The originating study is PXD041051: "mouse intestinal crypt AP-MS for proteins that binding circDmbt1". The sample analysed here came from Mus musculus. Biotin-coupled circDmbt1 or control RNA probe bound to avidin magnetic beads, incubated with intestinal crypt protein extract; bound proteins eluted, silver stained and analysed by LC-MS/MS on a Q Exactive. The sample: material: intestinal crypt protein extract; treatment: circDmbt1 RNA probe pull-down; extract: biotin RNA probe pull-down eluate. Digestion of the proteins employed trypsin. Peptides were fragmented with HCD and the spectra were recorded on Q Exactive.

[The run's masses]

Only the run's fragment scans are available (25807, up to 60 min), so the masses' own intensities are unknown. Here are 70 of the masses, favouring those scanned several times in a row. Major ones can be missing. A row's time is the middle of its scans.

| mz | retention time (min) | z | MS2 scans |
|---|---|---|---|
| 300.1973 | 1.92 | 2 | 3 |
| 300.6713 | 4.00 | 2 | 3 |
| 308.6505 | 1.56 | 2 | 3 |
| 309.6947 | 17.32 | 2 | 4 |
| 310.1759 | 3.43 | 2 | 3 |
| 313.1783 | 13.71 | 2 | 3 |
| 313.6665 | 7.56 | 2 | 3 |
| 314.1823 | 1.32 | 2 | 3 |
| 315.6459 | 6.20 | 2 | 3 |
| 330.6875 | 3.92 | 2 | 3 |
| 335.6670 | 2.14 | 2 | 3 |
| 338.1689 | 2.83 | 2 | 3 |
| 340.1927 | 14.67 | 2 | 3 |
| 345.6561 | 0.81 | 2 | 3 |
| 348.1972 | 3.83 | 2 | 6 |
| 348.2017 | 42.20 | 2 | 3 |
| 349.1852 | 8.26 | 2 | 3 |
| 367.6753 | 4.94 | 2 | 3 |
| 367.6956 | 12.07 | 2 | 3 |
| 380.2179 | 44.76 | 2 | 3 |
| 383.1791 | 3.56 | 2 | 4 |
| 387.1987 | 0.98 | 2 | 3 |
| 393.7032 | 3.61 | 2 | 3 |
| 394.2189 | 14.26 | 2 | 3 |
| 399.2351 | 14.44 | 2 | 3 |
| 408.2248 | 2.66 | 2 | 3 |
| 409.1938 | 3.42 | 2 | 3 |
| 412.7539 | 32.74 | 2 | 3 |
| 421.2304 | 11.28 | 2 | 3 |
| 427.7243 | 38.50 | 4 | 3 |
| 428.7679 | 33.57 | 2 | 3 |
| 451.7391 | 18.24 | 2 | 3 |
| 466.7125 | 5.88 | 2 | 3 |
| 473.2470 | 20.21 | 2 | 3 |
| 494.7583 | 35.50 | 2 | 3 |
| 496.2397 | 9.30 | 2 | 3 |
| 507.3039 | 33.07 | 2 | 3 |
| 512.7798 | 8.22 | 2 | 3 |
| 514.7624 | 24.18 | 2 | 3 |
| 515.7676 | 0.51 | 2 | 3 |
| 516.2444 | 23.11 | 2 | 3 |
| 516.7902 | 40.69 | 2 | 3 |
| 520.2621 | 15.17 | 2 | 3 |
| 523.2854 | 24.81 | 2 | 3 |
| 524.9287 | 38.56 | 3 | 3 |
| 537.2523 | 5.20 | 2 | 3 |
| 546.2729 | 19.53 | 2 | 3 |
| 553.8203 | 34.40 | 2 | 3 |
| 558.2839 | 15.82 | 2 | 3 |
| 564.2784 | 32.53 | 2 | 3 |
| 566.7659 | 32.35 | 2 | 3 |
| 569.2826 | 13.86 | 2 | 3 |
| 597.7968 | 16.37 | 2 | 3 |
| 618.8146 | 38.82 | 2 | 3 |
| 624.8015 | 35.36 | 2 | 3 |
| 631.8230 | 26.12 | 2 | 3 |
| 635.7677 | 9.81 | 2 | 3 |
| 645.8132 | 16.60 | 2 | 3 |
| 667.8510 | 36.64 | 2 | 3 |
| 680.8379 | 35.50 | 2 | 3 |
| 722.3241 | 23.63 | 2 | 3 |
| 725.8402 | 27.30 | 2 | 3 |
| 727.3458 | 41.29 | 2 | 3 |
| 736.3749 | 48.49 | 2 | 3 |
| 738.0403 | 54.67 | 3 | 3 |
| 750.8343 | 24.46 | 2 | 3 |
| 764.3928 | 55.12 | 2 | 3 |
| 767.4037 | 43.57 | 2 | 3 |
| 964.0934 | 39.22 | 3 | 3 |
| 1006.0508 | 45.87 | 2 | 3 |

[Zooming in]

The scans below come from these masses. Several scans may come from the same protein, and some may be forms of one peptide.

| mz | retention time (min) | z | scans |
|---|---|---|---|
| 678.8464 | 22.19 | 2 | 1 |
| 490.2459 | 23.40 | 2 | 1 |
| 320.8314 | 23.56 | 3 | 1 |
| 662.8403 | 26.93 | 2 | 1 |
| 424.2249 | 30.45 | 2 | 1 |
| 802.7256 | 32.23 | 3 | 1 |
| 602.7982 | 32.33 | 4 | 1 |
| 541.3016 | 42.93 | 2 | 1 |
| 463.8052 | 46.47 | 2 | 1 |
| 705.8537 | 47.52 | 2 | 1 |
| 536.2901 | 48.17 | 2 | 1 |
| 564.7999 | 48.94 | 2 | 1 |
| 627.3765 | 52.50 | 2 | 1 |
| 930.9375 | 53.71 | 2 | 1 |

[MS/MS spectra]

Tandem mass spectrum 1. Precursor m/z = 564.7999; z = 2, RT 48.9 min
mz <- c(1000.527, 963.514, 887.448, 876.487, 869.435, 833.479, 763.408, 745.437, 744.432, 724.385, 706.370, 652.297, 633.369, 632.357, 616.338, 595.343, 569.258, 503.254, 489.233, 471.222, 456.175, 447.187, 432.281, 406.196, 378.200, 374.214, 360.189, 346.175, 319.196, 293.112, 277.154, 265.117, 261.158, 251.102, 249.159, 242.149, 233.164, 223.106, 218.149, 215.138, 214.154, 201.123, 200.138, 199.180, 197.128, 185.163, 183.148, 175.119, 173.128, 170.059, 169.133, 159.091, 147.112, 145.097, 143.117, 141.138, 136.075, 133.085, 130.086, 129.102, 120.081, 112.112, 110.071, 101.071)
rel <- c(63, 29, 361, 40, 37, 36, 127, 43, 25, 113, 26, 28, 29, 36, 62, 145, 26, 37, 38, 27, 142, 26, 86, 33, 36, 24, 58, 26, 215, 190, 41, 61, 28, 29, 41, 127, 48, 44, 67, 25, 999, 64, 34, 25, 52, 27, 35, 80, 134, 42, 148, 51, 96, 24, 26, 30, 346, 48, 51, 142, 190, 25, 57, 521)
Ions assigned:
ion	m/z
y1	147.112
y2	218.149
y3	319.196
y4	432.281
y5	595.343
y6	724.385
y7	887.448
y8	1000.527
b2	242.149
y1-H2O	129.102
y1-NH3	130.086
y2-H2O	200.138
y2-NH3	201.123
y6-H2O	706.370
y7-H2O	869.435
a1	101.071
a2	214.154
int. LT-H2O	197.128
int. LT	215.138
int. LY-CO	249.159
int. YE-CO	265.117
int. LY	277.154
int. YE	293.112
int. YLT-H2O	360.189
int. YLT	378.200
int. LYE	406.196
int. YEY	456.175
int. LYEY	569.258
immonium Y	136.075
Potential peptides:
#1 [Carbamidomethyl]-ALYEYLTAK (0.85)
Source protein: Leucine-rich PPR motif-containing protein, mitochondrial (Lrpprc, Q6PB66)

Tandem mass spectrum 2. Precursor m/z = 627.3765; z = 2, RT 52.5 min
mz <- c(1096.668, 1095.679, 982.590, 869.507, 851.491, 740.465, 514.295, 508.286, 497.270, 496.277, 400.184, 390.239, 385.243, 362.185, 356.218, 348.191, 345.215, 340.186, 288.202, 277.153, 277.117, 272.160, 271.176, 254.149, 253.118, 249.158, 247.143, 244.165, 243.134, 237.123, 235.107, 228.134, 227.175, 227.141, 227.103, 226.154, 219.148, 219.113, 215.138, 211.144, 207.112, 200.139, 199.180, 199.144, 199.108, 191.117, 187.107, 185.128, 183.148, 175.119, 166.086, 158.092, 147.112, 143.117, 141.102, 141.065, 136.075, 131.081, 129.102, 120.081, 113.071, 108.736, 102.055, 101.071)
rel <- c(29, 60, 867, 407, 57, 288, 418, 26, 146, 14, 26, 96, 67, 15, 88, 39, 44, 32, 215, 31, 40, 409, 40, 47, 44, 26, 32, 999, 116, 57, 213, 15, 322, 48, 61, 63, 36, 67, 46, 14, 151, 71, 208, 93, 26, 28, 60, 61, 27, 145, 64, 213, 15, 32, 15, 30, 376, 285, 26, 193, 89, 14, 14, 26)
Ions assigned:
ion	m/z
y1	175.119
y2	288.202
y7	869.507
y8	982.590
y9	1095.679
b2	272.160
b3	385.243
y1-NH3	158.092
y2-NH3	271.176
y4-NH3	497.270
y7-H2O	851.491
b2-H2O	254.149
b4-H2O	496.277
a1	131.081
a2	244.165
int. IP-CO	183.148
int. PE-CO	199.108
int. LL-CO	199.180
int. IP	211.144
int. LE-CO	215.138
int. PE	227.103
int. LL	227.175
int. LE	243.134
int. IPE	340.186
int. LLE	356.218
immonium E	102.055
Potential peptides:
#1 [Carbamidomethyl]-TLLELIPELR (0.85)
Source protein: Leucine-rich PPR motif-containing protein, mitochondrial (Lrpprc, Q6PB66)

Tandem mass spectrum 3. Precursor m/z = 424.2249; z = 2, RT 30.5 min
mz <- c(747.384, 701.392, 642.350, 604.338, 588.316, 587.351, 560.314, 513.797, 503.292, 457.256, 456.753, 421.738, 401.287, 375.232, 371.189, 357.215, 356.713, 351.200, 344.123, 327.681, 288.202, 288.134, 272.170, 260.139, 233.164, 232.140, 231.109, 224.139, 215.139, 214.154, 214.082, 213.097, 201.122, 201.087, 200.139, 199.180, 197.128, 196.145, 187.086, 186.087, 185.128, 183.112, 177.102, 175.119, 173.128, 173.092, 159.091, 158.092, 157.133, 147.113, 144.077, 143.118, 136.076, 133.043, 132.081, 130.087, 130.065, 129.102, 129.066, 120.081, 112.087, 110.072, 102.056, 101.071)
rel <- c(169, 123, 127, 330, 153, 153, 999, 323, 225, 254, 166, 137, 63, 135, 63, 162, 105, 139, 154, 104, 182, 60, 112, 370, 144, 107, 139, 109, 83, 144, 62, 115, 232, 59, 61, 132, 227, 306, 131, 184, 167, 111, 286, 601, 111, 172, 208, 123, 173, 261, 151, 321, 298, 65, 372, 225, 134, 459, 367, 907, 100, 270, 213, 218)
Ions assigned:
ion	m/z
y1	175.119
y2	288.202
y3	375.232
y4	503.292
y5	560.314
b2	288.134
y1-NH3	158.092
a2	260.139
immonium Q	101.071
immonium R-NH3	112.087
immonium W	159.091
Potential peptides:
#1 TWGQSLR (0.98)
Source protein: Ribosome assembly protein METTL17, mitochondrial (Mettl17, Q3U2U7)

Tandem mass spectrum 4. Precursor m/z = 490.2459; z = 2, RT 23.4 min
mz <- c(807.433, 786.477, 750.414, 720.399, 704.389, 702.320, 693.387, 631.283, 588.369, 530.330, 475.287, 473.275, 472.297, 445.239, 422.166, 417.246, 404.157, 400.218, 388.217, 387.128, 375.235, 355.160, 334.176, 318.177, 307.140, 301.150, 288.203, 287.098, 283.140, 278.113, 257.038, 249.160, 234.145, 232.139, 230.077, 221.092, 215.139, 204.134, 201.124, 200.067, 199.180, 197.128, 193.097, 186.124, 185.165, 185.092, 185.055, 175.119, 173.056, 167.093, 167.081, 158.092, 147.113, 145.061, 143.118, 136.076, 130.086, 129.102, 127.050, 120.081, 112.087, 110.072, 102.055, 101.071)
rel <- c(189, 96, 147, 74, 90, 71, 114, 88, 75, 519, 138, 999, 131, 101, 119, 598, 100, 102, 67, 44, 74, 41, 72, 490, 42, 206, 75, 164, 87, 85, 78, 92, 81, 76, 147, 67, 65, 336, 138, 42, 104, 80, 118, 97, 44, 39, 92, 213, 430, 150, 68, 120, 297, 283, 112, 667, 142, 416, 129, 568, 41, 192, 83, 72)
Ions assigned:
ion	m/z
y1	147.113
y2	204.134
y3	318.177
y4	417.246
y5	530.330
y6	693.387
y7	750.414
y8	807.433
b2	173.056
b3	230.077
b4	287.098
y1-H2O	129.102
y1-NH3	130.086
y2-H2O	186.124
y3-NH3	301.150
y4-NH3	400.218
a2	145.061
int. GY-CO	193.097
int. GY	221.092
int. GGY	278.113
int. GYI	334.176
immonium Y	136.076
Potential peptides:
#1 DGGGYIVNGK (0.99)
Source protein: Acyl-CoA dehydrogenase family member 11 (Acad11, Q80XL6)

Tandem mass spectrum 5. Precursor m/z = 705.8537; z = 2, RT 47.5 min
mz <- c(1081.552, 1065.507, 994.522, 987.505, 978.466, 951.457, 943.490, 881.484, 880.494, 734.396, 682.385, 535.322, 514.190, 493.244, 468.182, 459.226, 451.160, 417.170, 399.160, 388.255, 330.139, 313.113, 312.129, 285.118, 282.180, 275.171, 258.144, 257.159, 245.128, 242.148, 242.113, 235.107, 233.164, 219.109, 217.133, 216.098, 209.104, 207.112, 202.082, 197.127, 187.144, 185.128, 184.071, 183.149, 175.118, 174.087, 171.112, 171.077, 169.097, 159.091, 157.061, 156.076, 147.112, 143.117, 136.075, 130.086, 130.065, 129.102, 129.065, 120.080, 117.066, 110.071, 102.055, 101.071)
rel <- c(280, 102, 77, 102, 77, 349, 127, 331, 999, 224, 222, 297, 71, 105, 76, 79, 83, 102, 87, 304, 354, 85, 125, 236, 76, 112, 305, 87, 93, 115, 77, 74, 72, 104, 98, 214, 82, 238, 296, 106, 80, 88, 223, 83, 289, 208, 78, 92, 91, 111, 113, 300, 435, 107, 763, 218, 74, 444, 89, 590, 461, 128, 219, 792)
Ions assigned:
ion	m/z
y1	147.112
y2	275.171
y3	388.255
y4	535.322
y5	682.385
y7	880.494
y8	994.522
y9	1081.552
b2	202.082
b3	330.139
b4	417.170
y1-H2O	129.102
y1-NH3	130.086
y2-H2O	257.159
y2-NH3	258.144
b2-H2O	184.071
b3-H2O	312.129
b3-NH3	313.113
b4-H2O	399.160
b5-NH3	514.190
a1	117.066
a2	174.087
int. QS	216.098
int. LQ	242.148
int. PTFF	493.244
immonium Q	101.071
immonium F	120.080
Potential peptides:
#1 [Carbamidomethyl]-SGQSNPTFFLQK (0.65)
Source protein: Acyl-CoA dehydrogenase family member 11 (Acad11, Q80XL6), if the peptide is right

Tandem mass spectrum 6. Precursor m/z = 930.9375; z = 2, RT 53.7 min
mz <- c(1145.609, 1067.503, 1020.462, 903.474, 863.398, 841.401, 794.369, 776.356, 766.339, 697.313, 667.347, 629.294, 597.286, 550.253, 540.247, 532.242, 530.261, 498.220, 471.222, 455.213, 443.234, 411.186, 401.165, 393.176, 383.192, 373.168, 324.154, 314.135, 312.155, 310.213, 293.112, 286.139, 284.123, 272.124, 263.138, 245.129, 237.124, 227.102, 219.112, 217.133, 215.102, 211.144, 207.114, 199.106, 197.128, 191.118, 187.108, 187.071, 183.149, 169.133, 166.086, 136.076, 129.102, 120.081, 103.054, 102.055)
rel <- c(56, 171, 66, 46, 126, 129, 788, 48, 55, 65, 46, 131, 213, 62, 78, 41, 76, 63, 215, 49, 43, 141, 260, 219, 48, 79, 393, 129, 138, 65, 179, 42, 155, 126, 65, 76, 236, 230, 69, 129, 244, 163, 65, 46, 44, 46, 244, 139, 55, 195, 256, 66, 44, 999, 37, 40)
Ions assigned:
ion	m/z
y1	166.086
y2	237.124
y4	471.222
y6	697.313
y7	794.369
y9	1020.462
b2	215.102
b3	272.124
b4	401.165
b5	498.220
b6	597.286
b8	841.401
b10	1067.503
y2-H2O	219.112
y7-H2O	776.356
a2	187.108
a4	373.168
int. PV-CO	169.133
int. GE	187.071
int. PV	197.128
int. EP-CO	199.106
int. PF-CO	217.133
int. EP	227.102
int. PF	245.129
int. GEP	284.123
int. VGE	286.139
int. PES	314.135
int. PEP	324.154
int. VGEP	383.192
int. PPES	411.186
int. PESFA	532.242
int. PEPPE	550.253
int. PPESFA	629.294
int. PVPFPE	667.347
immonium E	102.055
immonium F	120.081
Potential peptides:
#1 DVGEPVPFPEPPESFAF (0.99)
Source protein: Leucine-rich PPR motif-containing protein, mitochondrial (Lrpprc, Q6PB66)

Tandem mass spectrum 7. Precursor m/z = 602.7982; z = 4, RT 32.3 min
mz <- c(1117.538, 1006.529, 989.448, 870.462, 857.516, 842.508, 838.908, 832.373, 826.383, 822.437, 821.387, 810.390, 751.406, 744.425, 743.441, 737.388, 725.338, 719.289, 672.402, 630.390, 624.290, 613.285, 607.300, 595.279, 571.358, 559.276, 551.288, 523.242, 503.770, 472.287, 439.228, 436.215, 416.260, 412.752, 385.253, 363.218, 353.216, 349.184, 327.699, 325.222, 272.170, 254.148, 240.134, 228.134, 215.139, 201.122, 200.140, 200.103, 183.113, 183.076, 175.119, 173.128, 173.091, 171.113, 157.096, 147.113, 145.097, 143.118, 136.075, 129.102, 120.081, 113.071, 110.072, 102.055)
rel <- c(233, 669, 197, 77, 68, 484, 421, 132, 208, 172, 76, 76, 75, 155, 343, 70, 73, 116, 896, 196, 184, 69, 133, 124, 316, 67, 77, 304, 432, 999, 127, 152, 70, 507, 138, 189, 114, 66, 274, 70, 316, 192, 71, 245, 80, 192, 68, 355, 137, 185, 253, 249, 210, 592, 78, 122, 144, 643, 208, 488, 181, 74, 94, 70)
Ions assigned:
ion	m/z
y1	175.119
y3	349.184
y4	436.215
y5	523.242
y6	624.290
y7	725.338
y8	826.383
y9	989.448
y10	1117.538
y10++	559.276
y16++	810.390
y17++	838.908
b2	173.091
y11-NH3++	607.300
b6-H2O	439.228
b8-H2O	613.285
a2	145.097
int. GGL	228.134
immonium Y	136.075
Potential peptides:
#1 ATGGGLSSVGGGSSTIKYTTTSSSSR at M+2 (0.90)
Source protein: Keratin, type II cytoskeletal 6B (KRT6B, P04259, Homo sapiens) (or a close relative), a common contaminant

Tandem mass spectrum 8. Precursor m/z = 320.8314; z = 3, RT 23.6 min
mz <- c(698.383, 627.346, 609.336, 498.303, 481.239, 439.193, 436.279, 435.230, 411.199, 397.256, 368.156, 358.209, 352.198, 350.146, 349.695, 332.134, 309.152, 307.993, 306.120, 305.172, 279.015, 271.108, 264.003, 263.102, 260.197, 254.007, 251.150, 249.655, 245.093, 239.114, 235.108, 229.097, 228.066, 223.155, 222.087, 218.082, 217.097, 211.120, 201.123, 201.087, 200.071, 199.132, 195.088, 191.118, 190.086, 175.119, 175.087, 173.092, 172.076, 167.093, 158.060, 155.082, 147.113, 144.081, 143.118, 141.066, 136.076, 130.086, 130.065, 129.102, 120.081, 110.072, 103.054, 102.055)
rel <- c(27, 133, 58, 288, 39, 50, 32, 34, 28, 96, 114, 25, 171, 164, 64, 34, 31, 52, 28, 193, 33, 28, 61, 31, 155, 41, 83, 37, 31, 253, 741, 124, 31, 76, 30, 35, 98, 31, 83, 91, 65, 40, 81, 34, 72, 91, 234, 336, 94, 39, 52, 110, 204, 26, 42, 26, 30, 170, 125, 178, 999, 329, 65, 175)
Ions assigned:
ion	m/z
y1	147.113
y2	260.197
y3	397.256
y3++	199.132
y4	498.303
y4++	249.655
y5	627.346
y6	698.383
y6++	349.695
b2	263.102
y1-H2O	129.102
y1-NH3	130.086
y5-H2O	609.336
y5-H2O++	305.172
b2-H2O	245.093
a2	235.108
int. AE-CO	173.092
int. AE	201.087
int. TH-CO	211.120
int. HI-CO	223.155
int. TH	239.114
int. HI	251.150
int. ETH-H2O	350.146
int. THI	352.198
int. ETH	368.156
int. AETH	439.193
int. ETHI	481.239
immonium E	102.055
immonium H	110.072
immonium F	120.081
Potential peptides:
#1 DFAETHIK (0.99)
Source protein: Leucine-rich PPR motif-containing protein, mitochondrial (Lrpprc, Q6PB66)

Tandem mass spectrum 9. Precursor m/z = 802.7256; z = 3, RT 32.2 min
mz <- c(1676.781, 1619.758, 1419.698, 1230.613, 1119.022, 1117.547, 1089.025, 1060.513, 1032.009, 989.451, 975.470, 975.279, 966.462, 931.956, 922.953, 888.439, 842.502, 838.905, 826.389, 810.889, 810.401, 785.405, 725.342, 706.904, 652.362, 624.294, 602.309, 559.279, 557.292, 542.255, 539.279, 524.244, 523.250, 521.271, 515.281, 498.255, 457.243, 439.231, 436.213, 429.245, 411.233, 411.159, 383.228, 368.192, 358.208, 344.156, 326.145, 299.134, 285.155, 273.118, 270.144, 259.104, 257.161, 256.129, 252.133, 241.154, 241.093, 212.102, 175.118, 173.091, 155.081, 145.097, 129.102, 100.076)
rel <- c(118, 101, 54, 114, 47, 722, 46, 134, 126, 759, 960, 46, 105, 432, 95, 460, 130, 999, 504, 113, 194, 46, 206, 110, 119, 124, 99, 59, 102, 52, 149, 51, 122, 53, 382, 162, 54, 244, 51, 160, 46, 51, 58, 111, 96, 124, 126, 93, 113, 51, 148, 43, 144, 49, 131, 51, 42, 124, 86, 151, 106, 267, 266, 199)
Ions assigned:
ion	m/z
y1	175.118
y4	436.213
y5	523.250
y6	624.294
y7	725.342
y8	826.389
y9	989.451
y10	1117.547
y10++	559.279
y11	1230.613
y16	1619.758
y16++	810.401
y17	1676.781
y17++	838.905
y18++	888.439
y19++	931.956
y20++	975.470
y21++	1032.009
y22++	1060.513
y23++	1089.025
b2	173.091
b5	344.156
b6	457.243
y19-H2O++	922.953
y20-H2O++	966.462
b2-H2O	155.081
b3-H2O	212.102
b5-H2O	326.145
b6-H2O	439.231
a2	145.097
a6	429.245
int. GGGS	259.104
int. TGGG	273.118
int. GGGL	285.155
Potential peptides:
#1 ATGGGLSSVGGGSSTIKYTTTSSSSR (0.99)
Source protein: Keratin, type II cytoskeletal 6B (KRT6B, P04259, Homo sapiens) (or a close relative), a common contaminant

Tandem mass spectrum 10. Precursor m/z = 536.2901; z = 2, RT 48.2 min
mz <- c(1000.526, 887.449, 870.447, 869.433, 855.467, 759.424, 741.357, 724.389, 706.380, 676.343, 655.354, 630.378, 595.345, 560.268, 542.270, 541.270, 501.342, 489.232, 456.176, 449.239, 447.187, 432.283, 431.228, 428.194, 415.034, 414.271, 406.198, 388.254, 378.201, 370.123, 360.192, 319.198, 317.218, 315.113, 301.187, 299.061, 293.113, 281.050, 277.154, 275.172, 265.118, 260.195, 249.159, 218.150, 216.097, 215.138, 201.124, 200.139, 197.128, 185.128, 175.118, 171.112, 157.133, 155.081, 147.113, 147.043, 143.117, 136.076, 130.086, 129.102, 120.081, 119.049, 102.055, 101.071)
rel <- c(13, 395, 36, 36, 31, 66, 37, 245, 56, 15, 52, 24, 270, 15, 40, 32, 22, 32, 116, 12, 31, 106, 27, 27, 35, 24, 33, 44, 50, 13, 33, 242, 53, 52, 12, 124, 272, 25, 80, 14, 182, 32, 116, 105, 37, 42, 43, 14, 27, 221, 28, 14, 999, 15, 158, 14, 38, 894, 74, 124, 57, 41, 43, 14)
Against scan 1, the neutral mass is about 57.02 Da lighter. Recurring here: scan 1's y1, y2, y3, y4, y5, y6, y7 and y8. Shifted by that mass: that scan's b2 to 185.128.
Ions assigned:
ion	m/z
y1	147.113
y2	218.150
y3	319.198
y4	432.283
y5	595.345
y6	724.389
y7	887.449
y8	1000.526
b2	185.128
y1-H2O	129.102
y1-NH3	130.086
y2-H2O	200.139
y2-NH3	201.124
y3-H2O	301.187
y4-H2O	414.271
y6-H2O	706.380
y7-H2O	869.433
a2	157.133
int. LT-H2O	197.128
int. LT	215.138
int. LY-CO	249.159
int. YE-CO	265.118
int. LY	277.154
int. YE	293.113
int. YLT-H2O	360.192
int. YLT	378.201
int. LYE	406.198
int. YLTA	449.239
int. YEY	456.176
immonium E	102.055
immonium Y	136.076
Potential peptides:
#1 ALYEYLTAK (0.99)
Source protein: Leucine-rich PPR motif-containing protein, mitochondrial (Lrpprc, Q6PB66)

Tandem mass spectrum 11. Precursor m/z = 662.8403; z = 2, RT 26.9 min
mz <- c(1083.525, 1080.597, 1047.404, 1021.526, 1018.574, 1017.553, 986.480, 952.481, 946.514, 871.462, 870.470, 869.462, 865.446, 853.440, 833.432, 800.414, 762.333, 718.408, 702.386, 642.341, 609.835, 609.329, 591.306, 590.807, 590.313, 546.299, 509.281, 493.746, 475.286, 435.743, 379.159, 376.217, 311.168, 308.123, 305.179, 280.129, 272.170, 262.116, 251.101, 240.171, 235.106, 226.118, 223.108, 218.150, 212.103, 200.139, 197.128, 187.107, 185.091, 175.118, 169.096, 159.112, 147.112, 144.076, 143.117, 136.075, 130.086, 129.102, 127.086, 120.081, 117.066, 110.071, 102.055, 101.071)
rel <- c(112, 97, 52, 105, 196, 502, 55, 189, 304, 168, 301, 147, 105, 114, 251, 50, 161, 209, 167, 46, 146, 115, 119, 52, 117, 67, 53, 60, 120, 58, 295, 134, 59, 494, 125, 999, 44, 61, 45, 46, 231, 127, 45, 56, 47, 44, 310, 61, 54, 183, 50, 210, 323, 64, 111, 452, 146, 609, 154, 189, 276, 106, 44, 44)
Ions assigned:
ion	m/z
y1	147.112
y2	218.150
y3	305.179
y4	376.217
y5	475.286
y6	590.313
y7	718.408
y8	833.432
y9	946.514
y10	1017.553
y10++	509.281
y11++	590.807
b2	308.123
b3	379.159
y1-H2O	129.102
y1-NH3	130.086
y2-H2O	200.139
a1	117.066
a2	280.129
int. YA	235.106
immonium Y	136.075
Potential peptides:
#1 [Carbamidomethyl]-SYALDKDVASAK (0.80)
Source protein: Leucine-rich PPR motif-containing protein, mitochondrial (Lrpprc, Q6PB66), if the peptide is right

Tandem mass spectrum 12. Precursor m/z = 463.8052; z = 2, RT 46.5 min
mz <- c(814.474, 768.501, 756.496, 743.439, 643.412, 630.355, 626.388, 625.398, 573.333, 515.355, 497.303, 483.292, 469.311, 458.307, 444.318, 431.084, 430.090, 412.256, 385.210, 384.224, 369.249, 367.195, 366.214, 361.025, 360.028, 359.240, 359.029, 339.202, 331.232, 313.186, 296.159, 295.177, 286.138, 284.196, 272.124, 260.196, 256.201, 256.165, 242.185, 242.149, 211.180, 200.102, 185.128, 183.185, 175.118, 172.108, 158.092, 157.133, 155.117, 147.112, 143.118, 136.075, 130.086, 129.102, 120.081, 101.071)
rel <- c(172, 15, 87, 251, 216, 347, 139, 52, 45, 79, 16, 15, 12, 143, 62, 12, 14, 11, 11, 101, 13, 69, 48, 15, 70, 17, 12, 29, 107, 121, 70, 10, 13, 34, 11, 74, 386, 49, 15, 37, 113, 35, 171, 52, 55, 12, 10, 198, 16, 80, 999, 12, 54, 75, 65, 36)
Ions assigned:
ion	m/z
y1	147.112
y2	260.196
y3	331.232
y4	444.318
y5	515.355
y6	643.412
y7	756.496
b2	284.196
b3	412.256
b4	483.292
y1-H2O	129.102
y1-NH3	130.086
y2-H2O	242.185
y6-NH3	626.388
a1	143.118
a2	256.201
int. AL-CO	157.133
int. QA-CO	172.108
int. AL	185.128
int. QA	200.102
int. IQ	242.149
int. ALA	256.165
int. IQA	313.186
int. ALAL	369.249
int. QALA	384.224
immonium Q	101.071
Potential peptides:
#1 [Carbamidomethyl]-LIQALALK (0.90)
Source protein: Leucine-rich PPR motif-containing protein, mitochondrial (Lrpprc, Q6PB66)

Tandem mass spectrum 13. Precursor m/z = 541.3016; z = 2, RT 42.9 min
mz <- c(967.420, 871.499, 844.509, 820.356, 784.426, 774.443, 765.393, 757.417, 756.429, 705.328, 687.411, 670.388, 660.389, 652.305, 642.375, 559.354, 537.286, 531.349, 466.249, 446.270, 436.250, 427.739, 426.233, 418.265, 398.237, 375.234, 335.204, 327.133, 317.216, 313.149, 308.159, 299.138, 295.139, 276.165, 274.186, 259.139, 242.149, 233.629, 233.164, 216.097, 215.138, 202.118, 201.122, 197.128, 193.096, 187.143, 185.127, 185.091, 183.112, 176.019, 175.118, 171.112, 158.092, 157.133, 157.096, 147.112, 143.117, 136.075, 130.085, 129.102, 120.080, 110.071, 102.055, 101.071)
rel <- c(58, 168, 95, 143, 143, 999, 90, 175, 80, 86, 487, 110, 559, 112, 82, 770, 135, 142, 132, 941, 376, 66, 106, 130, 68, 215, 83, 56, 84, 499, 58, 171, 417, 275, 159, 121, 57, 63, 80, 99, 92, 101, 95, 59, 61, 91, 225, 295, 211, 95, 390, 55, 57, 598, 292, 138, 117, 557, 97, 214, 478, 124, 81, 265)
Ions assigned:
ion	m/z
y1	175.118
y2	276.165
y3	375.234
y4	446.270
y5	559.354
y6	687.411
y7	774.443
y8	871.499
y8++	436.250
b3	308.159
y1-NH3	158.092
y2-NH3	259.139
y6-NH3	670.388
y6-H2O++	335.204
y7-H2O	756.429
y7-NH3	757.417
y8-NH3++	427.739
b2-H2O	193.096
a2	183.112
int. AV-CO	143.117
int. PS-CO	157.096
int. IA-CO	157.133
int. AV	171.112
int. PS	185.091
int. IA	185.127
int. VP	197.128
int. VT	201.122
int. SQ	216.097
int. QI	242.149
int. PSQ-H2O	295.139
int. PSQ	313.149
int. PSQI	426.233
immonium Q	101.071
Potential peptides:
#1 [Gln->pyro-Glu]-QVPSQIAVTR (0.99)
Source protein: Leucine-rich PPR motif-containing protein, mitochondrial (Lrpprc, Q6PB66)

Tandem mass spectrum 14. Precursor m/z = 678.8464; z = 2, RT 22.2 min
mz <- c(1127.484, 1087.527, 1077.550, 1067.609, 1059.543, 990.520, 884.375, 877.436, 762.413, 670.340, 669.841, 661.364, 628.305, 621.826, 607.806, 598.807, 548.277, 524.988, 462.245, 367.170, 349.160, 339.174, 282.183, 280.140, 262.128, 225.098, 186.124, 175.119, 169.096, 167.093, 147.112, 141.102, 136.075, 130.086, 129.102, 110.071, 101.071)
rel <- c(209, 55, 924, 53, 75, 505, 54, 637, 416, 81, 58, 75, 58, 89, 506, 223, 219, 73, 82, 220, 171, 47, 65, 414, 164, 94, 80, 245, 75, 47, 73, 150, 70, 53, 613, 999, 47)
Ions assigned:
ion	m/z
y1	175.119
y6	548.277
y7	661.364
y8	762.413
y9	877.436
y10	990.520
y11	1077.550
y12++	607.806
b3	280.140
b4	367.170
y11-H2O	1059.543
y12-H2O++	598.807
b3-H2O	262.128
b4-H2O	349.160
b5-H2O	462.245
a4	339.174
prec-H2O++	669.841
int. HS	225.098
immonium H	110.071
prec-H2O++ isotope	670.340
Potential peptides:
#1 AAHSIDTLGSASAR (0.99)
Source protein: Acyl-CoA dehydrogenase family member 11 (Acad11, Q80XL6)

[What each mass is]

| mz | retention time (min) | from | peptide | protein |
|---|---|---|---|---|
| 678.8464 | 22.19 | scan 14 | AAHSIDTLGSASAR | Acad11 |
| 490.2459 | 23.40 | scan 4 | DGGGYIVNGK | Acad11 |
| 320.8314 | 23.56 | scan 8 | DFAETHIK | Lrpprc |
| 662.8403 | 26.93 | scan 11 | [Carbamidomethyl]-SYALDKDVASAK (uncertain) | Lrpprc, if the peptide is right |
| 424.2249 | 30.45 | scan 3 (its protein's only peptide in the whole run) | TWGQSLR | Mettl17 (rests on one peptide) |
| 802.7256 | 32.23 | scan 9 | ATGGGLSSVGGGSSTIKYTTTSSSSR | KRT6B of Homo sapiens (or a close relative), a contaminant |
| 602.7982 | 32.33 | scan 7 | ATGGGLSSVGGGSSTIKYTTTSSSSR at M+2 | KRT6B of Homo sapiens (or a close relative), a contaminant |
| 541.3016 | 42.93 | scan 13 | [Gln->pyro-Glu]-QVPSQIAVTR | Lrpprc |
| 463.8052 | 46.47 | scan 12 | [Carbamidomethyl]-LIQALALK | Lrpprc |
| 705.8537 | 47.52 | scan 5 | [Carbamidomethyl]-SGQSNPTFFLQK (uncertain) | Acad11, if the peptide is right |
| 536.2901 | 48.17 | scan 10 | ALYEYLTAK | Lrpprc |
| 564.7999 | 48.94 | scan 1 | [Carbamidomethyl]-ALYEYLTAK | Lrpprc |
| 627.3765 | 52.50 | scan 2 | [Carbamidomethyl]-TLLELIPELR | Lrpprc |
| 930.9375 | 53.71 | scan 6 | DVGEPVPFPEPPESFAF | Lrpprc |

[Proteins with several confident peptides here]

- Scans 1, 2, 6, 8, 10, 12 and 13: 6 peptides of Leucine-rich PPR motif-containing protein, mitochondrial (Lrpprc, Q6PB66). These scans cover residues 1090-1097, 1134-1151, 1304-1313, 1337-1345 and 1363-1379 of its 1392 residues. Scan 11 may belong here too.
- Scans 4 and 14: 2 peptides of Acyl-CoA dehydrogenase family member 11 (Acad11, Q80XL6). These scans cover residues 525-534 and 690-703 of its 779 residues. Scan 5 may belong here too.